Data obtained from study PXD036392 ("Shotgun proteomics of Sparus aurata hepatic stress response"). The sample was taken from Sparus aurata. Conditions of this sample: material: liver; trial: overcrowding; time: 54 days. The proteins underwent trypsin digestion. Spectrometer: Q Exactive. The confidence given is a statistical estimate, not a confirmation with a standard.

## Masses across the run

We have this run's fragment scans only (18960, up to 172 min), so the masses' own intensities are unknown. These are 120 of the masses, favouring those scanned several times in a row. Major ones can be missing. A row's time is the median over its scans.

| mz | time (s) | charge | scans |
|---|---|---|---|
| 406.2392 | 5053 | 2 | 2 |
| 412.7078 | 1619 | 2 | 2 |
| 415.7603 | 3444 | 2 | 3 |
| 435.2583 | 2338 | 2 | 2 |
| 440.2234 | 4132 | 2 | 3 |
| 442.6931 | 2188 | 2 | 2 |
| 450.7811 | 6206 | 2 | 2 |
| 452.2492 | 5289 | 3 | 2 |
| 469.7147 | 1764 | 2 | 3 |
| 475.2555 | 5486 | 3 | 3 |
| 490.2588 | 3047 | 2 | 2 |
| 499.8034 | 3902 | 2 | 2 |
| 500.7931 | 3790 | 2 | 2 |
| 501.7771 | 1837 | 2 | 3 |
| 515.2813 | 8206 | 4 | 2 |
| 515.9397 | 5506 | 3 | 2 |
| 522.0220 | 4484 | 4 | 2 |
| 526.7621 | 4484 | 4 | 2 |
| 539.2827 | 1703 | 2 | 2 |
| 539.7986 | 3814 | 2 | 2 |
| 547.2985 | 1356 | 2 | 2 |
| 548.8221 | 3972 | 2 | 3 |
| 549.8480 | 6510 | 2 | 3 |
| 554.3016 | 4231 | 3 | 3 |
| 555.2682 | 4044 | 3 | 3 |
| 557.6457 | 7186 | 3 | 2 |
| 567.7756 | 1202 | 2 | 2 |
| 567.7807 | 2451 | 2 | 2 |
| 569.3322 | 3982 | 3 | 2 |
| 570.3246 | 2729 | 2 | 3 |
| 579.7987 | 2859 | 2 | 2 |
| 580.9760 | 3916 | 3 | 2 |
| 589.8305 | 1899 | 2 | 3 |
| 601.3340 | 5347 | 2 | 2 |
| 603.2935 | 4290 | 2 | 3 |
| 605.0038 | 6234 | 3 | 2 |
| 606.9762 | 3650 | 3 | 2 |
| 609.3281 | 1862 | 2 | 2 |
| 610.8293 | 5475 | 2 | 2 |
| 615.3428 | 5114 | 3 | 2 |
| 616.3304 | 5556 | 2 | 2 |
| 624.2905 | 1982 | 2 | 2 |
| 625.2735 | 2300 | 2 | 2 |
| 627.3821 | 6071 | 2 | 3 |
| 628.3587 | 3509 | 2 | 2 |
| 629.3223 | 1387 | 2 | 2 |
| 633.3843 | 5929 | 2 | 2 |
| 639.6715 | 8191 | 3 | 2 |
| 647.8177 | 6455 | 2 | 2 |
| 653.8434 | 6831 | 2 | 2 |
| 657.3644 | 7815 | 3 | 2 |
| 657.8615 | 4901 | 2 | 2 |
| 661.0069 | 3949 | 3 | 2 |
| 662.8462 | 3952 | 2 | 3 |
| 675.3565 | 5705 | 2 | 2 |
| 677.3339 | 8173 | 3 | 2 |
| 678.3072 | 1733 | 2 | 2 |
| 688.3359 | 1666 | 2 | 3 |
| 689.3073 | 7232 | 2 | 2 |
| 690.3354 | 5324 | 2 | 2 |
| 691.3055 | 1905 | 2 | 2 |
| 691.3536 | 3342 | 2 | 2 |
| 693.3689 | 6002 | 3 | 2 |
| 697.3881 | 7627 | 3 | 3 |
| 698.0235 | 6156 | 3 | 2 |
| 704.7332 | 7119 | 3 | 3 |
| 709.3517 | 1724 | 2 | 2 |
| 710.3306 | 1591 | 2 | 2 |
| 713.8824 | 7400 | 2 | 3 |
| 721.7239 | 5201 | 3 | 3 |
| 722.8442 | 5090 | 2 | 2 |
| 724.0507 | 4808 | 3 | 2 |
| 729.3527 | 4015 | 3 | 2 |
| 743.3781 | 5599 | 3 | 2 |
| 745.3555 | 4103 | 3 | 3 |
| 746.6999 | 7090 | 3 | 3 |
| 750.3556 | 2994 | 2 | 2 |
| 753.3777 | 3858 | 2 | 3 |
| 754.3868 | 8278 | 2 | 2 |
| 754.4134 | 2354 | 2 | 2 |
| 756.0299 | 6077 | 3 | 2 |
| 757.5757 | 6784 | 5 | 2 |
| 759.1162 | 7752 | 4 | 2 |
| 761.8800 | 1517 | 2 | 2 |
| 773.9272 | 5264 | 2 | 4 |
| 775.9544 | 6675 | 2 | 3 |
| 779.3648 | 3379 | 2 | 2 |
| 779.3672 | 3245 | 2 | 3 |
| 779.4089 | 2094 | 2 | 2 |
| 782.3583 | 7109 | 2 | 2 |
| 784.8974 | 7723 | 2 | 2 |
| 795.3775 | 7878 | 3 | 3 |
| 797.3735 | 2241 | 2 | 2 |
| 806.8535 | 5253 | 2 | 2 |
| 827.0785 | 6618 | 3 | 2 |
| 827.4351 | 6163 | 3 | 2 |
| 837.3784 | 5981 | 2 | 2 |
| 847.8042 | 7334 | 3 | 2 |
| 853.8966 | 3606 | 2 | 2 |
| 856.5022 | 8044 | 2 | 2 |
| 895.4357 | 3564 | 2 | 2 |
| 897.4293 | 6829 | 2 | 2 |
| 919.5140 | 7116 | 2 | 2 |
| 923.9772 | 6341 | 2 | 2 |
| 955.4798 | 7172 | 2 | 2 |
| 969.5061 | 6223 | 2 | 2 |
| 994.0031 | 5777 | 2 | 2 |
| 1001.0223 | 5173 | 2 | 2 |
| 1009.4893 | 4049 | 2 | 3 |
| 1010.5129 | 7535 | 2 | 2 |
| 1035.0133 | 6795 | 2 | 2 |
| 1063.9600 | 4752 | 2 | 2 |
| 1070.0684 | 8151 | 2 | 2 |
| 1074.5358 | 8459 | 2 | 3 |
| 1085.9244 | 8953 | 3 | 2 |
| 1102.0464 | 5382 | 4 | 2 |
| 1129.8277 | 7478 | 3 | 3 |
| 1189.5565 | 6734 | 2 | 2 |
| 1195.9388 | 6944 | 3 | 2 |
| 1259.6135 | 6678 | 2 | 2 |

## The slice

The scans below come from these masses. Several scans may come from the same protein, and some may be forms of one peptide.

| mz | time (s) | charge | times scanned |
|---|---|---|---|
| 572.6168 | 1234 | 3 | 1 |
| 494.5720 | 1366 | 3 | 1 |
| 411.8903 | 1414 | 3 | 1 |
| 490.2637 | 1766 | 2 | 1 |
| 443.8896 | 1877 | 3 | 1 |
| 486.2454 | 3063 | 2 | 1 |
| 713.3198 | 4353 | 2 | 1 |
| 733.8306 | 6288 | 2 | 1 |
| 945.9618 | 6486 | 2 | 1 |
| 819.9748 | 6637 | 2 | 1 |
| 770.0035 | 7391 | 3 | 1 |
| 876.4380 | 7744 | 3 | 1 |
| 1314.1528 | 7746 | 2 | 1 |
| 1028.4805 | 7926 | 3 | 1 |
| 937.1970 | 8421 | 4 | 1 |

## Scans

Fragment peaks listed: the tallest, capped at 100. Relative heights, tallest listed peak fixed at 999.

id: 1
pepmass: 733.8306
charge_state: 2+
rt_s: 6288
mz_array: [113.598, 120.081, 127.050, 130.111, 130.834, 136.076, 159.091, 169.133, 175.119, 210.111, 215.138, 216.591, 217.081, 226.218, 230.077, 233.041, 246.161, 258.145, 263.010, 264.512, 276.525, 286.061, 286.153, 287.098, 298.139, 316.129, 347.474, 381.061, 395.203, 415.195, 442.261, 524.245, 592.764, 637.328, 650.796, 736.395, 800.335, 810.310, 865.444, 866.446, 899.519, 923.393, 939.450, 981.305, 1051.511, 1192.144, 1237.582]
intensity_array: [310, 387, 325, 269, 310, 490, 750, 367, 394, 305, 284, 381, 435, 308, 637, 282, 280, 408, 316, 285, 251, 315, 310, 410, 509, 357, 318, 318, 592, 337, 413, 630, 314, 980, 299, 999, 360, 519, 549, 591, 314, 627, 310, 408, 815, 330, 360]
Candidates, best first: no confident match

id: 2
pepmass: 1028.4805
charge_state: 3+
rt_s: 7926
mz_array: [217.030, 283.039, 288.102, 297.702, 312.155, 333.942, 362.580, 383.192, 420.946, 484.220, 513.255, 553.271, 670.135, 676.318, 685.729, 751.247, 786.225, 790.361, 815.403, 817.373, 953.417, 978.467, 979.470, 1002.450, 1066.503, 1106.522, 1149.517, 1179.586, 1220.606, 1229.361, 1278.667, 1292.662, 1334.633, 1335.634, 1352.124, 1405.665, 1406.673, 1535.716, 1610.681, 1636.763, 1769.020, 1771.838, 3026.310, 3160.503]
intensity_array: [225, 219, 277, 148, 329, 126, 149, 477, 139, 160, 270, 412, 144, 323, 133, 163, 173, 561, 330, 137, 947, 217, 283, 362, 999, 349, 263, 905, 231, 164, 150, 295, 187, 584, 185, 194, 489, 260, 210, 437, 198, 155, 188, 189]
Candidates, best first:
* APVDPSSYGQFYGGDSYIILYNYSHGGR, probable, 90%
Protein: Gelsolin (GSN, A0A671YZN2)
Ions assigned:
- y5+, 513.255
- y6+, 676.318
- y7+, 790.361
- y8+, 953.417
- y9+, 1066.503
- y10+, 1179.586
- y11+, 1292.662
- y16+, 1771.838
- b4+, 383.192
- b8+, 817.373
- b10+, 1002.450
- b11+, 1149.517
- b16-H2O+, 1610.681
- int. PVD, 312.155
Probable second peptide in the scan: SSMLTEADLQYYVSQYR (2+, m/z 1027.48): y4+ 553.271, y6+ 815.403, y7+ 978.467, y8+ 1106.522, y10+ 1334.633, y11+ 1405.665

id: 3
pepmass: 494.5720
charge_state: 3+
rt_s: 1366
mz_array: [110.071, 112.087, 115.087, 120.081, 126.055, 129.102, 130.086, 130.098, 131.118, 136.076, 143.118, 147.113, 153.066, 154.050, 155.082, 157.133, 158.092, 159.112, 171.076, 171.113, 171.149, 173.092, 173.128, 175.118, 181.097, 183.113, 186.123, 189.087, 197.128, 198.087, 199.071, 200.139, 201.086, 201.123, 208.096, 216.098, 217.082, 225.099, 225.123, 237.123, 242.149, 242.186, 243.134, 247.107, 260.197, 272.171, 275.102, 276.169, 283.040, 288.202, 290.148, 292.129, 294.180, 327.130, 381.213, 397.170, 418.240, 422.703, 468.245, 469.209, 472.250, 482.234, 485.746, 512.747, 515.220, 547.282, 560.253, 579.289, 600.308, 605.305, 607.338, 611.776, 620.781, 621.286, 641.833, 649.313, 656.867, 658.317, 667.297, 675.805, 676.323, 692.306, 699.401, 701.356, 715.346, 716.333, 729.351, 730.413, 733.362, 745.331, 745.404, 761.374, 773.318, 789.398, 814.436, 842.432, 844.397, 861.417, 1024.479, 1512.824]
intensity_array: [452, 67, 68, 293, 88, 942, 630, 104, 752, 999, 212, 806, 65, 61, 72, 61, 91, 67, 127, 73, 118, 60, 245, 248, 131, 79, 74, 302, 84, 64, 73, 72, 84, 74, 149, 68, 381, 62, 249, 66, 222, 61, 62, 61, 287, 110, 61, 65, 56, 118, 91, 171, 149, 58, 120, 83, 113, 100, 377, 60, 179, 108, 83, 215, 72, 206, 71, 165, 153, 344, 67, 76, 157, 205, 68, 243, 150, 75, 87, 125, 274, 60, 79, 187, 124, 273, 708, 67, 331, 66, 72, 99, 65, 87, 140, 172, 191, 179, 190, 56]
Candidates, best first:
* LQSEYQQHSSFK, secure, 99%
Protein: Uncharacterized LOC115589959 (LOC115589959, A0A671VAR3)
Ions assigned:
- y1+, 147.113
- y2+, 294.180
- y3+, 381.213
- y4+, 468.245
- y5+, 605.305
- y6+, 733.362
- y7+, 861.417
- y8+, 1024.479
- y8++, 512.747
- y10++, 620.781
- b2+, 242.149
- b5+, 621.286
- y1-H2O+, 129.102
- y1-NH3+, 130.086
- y2-H2O+, 276.169
- y6-H2O+, 715.346
- y6-NH3+, 716.333
- y7-NH3+, 844.397
- y7-NH3++, 422.703
- y10-H2O++, 611.776
- y11-H2O++, 675.805
- b2-NH3+, 225.123
- immonium H, 110.071
- immonium F, 120.081
- immonium Y, 136.076

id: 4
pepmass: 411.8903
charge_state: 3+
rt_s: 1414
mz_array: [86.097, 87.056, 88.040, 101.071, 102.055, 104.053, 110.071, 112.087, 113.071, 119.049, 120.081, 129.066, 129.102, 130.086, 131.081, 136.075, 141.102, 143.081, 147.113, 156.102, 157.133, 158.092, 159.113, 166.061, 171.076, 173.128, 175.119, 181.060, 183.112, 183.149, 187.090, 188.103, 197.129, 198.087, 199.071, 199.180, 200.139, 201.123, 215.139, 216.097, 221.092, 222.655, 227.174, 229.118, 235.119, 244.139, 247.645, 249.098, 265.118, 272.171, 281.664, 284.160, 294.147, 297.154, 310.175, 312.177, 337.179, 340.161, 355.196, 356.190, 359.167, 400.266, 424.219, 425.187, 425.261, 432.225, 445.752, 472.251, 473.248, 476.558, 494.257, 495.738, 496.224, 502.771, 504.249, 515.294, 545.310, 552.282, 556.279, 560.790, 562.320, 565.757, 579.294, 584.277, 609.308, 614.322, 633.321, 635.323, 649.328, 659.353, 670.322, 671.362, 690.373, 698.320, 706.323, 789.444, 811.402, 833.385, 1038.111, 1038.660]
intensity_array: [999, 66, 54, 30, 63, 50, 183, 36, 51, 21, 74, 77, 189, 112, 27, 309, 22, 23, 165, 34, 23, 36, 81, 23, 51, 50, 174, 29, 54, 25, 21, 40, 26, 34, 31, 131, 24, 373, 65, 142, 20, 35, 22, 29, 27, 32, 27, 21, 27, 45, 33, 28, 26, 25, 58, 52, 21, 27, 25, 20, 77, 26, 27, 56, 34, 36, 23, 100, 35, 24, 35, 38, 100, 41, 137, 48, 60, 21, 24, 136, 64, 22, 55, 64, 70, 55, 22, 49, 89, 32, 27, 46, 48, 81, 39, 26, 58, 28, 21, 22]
Candidates, best first:
* LLSRDPQNYK, secure, 99%
Protein: 5-oxoprolinase, ATP-hydrolysing (OPLAH, A0A671WEW8)
Ions assigned:
- y1+, 147.113
- y2+, 310.175
- y3+, 424.219
- y4+, 552.282
- y5+, 649.328
- y8++, 504.249
- y9++, 560.790
- b2+, 227.174
- y1-H2O+, 129.102
- y1-NH3+, 130.086
- y8-NH3++, 495.738
- a2+, 199.180
- int. PQN, 340.161
- int. SRD, 359.167
- int. LSRD, 472.251
- immonium L/I, 86.097
- immonium N, 87.056
- immonium D, 88.040
- immonium Q, 101.071
- immonium R-NH3, 112.087
- immonium Y, 136.075

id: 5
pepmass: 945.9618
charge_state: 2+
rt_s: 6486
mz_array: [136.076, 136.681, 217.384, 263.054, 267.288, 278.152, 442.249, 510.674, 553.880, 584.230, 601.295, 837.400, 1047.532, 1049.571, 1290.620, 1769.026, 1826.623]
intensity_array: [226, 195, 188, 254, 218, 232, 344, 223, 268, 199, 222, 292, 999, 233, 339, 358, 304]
Candidates, best first:
* IFGPGENEPLSLEETMK, probable, 90%
Protein: 5-oxoprolinase, ATP-hydrolysing (OPLAH, A0A671WEW8)
Ions assigned:
- y2+, 278.152
- y7+, 837.400
- y9+, 1047.532
- y11+, 1290.620
- b6+, 601.295

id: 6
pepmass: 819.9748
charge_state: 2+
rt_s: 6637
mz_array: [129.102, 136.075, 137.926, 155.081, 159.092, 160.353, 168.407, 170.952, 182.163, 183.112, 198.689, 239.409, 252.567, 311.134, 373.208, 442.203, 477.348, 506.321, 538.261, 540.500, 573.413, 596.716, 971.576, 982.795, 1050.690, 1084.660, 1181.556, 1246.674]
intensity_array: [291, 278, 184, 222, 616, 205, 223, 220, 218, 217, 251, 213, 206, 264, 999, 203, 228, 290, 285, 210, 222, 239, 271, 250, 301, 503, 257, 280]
Candidates, best first:
* QAQNILTLSVVVPEK, probable, 90%
Protein: Citramalyl-CoA lyase, mitochondrial (CLYBL, A0A671U6K9)
Ions assigned:
- y3+, 373.208
- y9+, 971.576
- y10+, 1084.660
- b4+, 442.203
- y1-H2O+, 129.102
- b3-NH3+, 311.134
- b5-NH3+, 538.261

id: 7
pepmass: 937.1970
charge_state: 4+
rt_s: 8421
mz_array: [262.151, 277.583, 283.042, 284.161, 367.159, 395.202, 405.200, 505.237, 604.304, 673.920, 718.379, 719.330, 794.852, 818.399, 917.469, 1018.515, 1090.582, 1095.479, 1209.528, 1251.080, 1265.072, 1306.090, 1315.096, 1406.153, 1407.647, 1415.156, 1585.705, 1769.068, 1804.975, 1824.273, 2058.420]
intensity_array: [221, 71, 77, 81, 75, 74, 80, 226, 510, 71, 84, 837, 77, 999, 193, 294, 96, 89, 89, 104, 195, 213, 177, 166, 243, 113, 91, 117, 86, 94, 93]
Candidates, best first: no confident match

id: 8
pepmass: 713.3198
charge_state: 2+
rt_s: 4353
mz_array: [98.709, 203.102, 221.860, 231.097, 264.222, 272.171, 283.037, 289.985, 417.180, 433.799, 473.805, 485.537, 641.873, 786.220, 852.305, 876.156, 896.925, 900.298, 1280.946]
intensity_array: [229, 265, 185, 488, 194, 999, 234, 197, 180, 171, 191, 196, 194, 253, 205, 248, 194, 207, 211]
Candidates, best first:
* TELSQSDMFDPR, uncertain, 60%
Protein: Eukaryotic peptide chain release factor subunit 1 (ETF1, A0A671U9C0), if the peptide is right
Ions assigned:
- y2+, 272.171
- b2+, 231.097
- a2+, 203.102

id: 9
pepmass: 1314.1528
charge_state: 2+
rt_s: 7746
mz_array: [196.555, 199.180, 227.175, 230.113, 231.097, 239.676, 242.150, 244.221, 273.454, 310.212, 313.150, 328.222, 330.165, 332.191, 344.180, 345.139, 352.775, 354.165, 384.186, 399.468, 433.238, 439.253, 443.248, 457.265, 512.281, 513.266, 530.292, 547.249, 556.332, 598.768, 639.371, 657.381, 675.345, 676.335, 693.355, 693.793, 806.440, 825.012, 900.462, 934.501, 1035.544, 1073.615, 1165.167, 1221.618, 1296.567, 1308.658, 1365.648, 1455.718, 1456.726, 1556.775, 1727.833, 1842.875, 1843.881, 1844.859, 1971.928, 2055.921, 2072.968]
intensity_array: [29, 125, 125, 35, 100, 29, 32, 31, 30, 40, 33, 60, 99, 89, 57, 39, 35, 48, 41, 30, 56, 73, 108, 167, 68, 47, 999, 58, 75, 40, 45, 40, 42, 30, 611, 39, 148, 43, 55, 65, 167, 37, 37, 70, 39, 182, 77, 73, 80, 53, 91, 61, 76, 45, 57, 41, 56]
Candidates, best first:
* LITEVTQDGNTFSWTQIYPTNAK, secure, 99%
Protein: Fatty acid-binding protein, liver-type (FABP6, A0A0E3EKN4)
Ions assigned:
- y3+, 332.191
- y4+, 433.238
- y5+, 530.292
- y6+, 693.355
- y7+, 806.440
- y8+, 934.501
- y9+, 1035.544
- y10+, 1221.618
- y11+, 1308.658
- y12+, 1455.718
- y13+, 1556.775
- y15+, 1727.833
- y16+, 1842.875
- b2+, 227.175
- b3+, 328.222
- b4+, 457.265
- b5+, 556.332
- b6+, 657.381
- b8+, 900.462
- y5-H2O+, 512.281
- y5-NH3+, 513.266
- y6-H2O+, 675.345
- y6-NH3+, 676.335
- b3-H2O+, 310.212
- b4-H2O+, 439.253
- b6-H2O+, 639.371
- a2+, 199.180
- int. TQ, 230.113
- int. TE, 231.097
- int. QI, 242.150
- int. PTN, 313.150
- int. TEV, 330.165
- int. ITE, 344.180
- int. TQD, 345.139
- int. PTNA, 384.186
- int. ITEV, 443.248
- y12+ 13C, 1456.726
- y16+ 13C, 1843.881

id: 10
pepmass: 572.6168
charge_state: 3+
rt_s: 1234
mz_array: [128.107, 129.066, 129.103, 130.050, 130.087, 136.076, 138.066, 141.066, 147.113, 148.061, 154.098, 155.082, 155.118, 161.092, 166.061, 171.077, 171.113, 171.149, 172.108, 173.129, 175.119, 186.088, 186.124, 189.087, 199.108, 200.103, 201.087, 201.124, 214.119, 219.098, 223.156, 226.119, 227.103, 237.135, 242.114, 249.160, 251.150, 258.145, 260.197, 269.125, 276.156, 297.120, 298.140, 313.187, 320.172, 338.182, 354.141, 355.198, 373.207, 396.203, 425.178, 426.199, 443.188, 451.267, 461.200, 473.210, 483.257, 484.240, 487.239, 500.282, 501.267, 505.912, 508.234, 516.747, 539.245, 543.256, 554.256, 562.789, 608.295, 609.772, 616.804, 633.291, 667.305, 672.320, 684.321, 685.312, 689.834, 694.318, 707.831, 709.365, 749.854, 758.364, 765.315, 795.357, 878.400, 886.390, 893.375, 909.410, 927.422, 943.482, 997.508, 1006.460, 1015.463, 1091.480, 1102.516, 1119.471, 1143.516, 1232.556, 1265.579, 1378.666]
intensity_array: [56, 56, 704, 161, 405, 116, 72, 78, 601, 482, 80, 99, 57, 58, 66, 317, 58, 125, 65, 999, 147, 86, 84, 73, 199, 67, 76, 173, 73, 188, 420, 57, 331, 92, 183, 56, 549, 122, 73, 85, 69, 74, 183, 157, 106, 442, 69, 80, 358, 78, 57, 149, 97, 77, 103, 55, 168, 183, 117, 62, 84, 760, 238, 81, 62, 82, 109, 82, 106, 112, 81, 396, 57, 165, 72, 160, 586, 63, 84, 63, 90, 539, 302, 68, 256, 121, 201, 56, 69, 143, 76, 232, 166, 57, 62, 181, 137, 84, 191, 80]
Candidates, best first:
* TVHLYENRSDQPEK, secure, 99%
Protein: Uncharacterized LOC115589959 (LOC115589959, A0A671VAR3)
Ions assigned:
- y1+, 147.113
- y2+, 276.156
- y3+, 373.207
- y4+, 501.267
- y8++, 487.239
- y9+, 1102.516
- y10+, 1265.579
- y10++, 633.291
- y11+, 1378.666
- y11++, 689.834
- y12++, 758.364
- y12+++, 505.912
- b2+, 201.124
- b3+, 338.182
- b4+, 451.267
- b10++, 608.295
- b11++, 672.320
- y1-H2O+, 129.103
- y1-NH3+, 130.087
- y2-H2O+, 258.145
- y3-H2O+, 355.198
- y4-H2O+, 483.257
- y4-NH3+, 484.240
- y6-H2O+, 685.312
- y12-NH3++, 749.854
- b3-H2O+, 320.172
- a2+, 173.129
- int. NRSD, 473.210
- int. HLYE, 543.256
- immonium Y, 136.076

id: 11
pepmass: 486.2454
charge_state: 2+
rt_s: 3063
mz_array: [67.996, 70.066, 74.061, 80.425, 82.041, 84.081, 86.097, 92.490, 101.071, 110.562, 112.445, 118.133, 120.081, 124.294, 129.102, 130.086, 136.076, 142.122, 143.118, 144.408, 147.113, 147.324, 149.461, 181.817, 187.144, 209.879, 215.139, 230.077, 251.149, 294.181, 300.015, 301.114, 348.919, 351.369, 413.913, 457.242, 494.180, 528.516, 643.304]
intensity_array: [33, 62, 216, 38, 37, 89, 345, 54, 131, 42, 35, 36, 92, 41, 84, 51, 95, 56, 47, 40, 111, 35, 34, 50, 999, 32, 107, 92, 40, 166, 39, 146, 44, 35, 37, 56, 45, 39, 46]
Candidates, best first:
* TLNDAYFK, secure, 99%
Protein: Large ribosomal subunit protein eL6 (RPL6, A0A671YLF6)
Ions assigned:
- y1+, 147.113
- y2+, 294.181
- y3+, 457.242
- y5+, 643.304
- b2+, 215.139
- y1-H2O+, 129.102
- y1-NH3+, 130.086
- a1+, 74.061
- a2+, 187.144
- int. ND, 230.077
- int. NDA, 301.114
- immonium K-NH3, 84.081
- immonium L/I, 86.097
- immonium F, 120.081
- immonium Y, 136.076

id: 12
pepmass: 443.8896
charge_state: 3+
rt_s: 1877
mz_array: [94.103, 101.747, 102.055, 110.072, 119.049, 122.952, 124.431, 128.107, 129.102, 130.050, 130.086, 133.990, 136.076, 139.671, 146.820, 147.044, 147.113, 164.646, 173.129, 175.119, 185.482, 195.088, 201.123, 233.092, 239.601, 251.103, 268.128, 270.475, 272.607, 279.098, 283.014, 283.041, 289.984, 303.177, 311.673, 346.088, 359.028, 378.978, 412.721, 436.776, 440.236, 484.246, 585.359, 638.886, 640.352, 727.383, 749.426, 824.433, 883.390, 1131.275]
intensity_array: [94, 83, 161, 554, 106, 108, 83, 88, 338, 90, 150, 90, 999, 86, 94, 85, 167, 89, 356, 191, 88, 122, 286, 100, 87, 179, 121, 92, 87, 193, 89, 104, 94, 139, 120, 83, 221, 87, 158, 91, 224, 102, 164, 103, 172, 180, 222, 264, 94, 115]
Candidates, best first:
* YDLNPSTVHQR, secure, 99%
Protein: Uncharacterized LOC115589959 (LOC115589959, A0A671VAR3)
Ions assigned:
- y1+, 175.119
- y2+, 303.177
- y3+, 440.236
- y5+, 640.352
- y6+, 727.383
- y7+, 824.433
- y7++, 412.721
- b2+, 279.098
- y5-H2O++, 311.673
- a2+, 251.103
- int. TV-CO, 173.129
- int. TV, 201.123
- immonium H, 110.072
- immonium Y, 136.076

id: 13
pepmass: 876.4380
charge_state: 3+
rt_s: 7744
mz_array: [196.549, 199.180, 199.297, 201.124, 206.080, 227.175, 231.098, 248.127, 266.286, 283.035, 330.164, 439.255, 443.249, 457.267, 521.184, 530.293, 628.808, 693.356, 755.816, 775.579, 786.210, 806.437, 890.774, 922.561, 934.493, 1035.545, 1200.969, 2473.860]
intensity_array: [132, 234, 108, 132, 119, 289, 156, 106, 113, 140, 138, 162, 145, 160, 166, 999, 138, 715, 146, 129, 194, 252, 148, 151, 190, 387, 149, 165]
The same neutral mass as scan 9, in a different charge state and at about the same time. The peaks in common include scan 9's b2+, b4+, y5+, y6+, y7+, y8+ and y9+.
Candidates, best first:
* LITEVTQDGNTFSWTQIYPTNAK, probable, 90%
Protein: Fatty acid-binding protein, liver-type (FABP6, A0A0E3EKN4)
Ions assigned:
- y5+, 530.293
- y6+, 693.356
- y7+, 806.437
- y8+, 934.493
- y9+, 1035.545
- b2+, 227.175
- b4+, 457.267
- y2-NH3+, 201.124
- b4-H2O+, 439.255
- a2+, 199.180
- int. TE, 231.098
- int. TEV, 330.164
- int. ITEV, 443.249

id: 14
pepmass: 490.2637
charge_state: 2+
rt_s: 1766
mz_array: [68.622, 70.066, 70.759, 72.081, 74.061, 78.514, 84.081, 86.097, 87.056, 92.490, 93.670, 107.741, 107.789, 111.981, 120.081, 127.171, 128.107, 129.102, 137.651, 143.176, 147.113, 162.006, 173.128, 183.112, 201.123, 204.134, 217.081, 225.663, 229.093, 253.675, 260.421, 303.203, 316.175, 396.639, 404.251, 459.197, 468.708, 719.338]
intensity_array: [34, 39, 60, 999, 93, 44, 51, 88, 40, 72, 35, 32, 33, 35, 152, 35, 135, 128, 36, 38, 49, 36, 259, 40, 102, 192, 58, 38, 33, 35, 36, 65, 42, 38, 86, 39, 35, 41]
Candidates, best first:
* VTNNFTVGK, secure, 99%
Protein: Fatty acid-binding protein, liver-type (FABP6, A0A0E3EKN4)
Ions assigned:
- y1+, 147.113
- y2+, 204.134
- y3+, 303.203
- y4+, 404.251
- b2+, 201.123
- y1-H2O+, 129.102
- b2-H2O+, 183.112
- a2+, 173.128
- int. NN, 229.093
- immonium V, 72.081
- immonium T, 74.061
- immonium K-NH3, 84.081
- immonium N, 87.056
- immonium F, 120.081

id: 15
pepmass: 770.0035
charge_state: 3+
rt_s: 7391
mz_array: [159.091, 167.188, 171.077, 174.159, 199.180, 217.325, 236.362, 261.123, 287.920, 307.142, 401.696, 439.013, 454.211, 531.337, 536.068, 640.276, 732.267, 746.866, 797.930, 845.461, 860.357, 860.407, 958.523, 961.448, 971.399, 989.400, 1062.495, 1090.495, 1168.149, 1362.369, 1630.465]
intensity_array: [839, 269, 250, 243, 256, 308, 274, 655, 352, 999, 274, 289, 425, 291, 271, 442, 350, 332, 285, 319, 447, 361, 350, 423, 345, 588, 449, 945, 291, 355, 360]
Candidates, best first:
* [+42.0106]-AFAGRWETETQEGYDAFC[+57.0215]K, secure, 99%
Protein: Fatty acid-binding protein, liver-type (FABP6, A0A0E3EKN4)
Ions assigned:
- y2+, 307.142
- y3+, 454.211
- y5+, 640.276
- y7+, 860.357
- y8+, 989.400
- b2+, 261.123
- b7+, 860.407
- b8+, 961.448
- b9+, 1090.495
- y8-H2O+, 971.399
- a9+, 1062.495
- immonium W, 159.091

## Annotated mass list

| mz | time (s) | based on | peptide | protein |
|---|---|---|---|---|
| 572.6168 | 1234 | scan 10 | TVHLYENRSDQPEK | Uncharacterized LOC115589959 (A0A671VAR3) |
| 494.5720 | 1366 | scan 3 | LQSEYQQHSSFK | Uncharacterized LOC115589959 (A0A671VAR3) |
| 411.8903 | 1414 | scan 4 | LLSRDPQNYK | OPLAH |
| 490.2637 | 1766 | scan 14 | VTNNFTVGK | FABP6 |
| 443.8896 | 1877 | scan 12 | YDLNPSTVHQR | Uncharacterized LOC115589959 (A0A671VAR3) |
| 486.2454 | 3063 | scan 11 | TLNDAYFK | RPL6 |
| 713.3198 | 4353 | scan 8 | TELSQSDMFDPR (uncertain) | ETF1, if the peptide is right |
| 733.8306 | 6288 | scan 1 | unassigned | - |
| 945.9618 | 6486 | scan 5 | IFGPGENEPLSLEETMK | OPLAH |
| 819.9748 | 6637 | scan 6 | QAQNILTLSVVVPEK | CLYBL |
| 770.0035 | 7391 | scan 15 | [+42.0106]-AFAGRWETETQEGYDAFC[+57.0215]K | FABP6 |
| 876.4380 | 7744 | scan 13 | LITEVTQDGNTFSWTQIYPTNAK | FABP6 |
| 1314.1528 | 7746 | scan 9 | LITEVTQDGNTFSWTQIYPTNAK | FABP6 |
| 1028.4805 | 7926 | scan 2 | APVDPSSYGQFYGGDSYIILYNYSHGGR | GSN |
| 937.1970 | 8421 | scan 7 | unassigned | - |

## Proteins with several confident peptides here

- Scans 3, 10 and 12: 3 peptides of Uncharacterized LOC115589959 (LOC115589959, A0A671VAR3). These scans cover residues 71-82, 289-299 and 663-676 of its 764 residues.
- Scans 4 and 5: 2 peptides of 5-oxoprolinase, ATP-hydrolysing (OPLAH, A0A671WEW8). These scans cover residues 35-44 and 414-430 of its 1307 residues.
- Scans 9, 13, 14 and 15: 3 peptides of Fatty acid-binding protein, liver-type (FABP6, A0A0E3EKN4). These scans cover residues 2-20 and 37-68 of its 127 residues.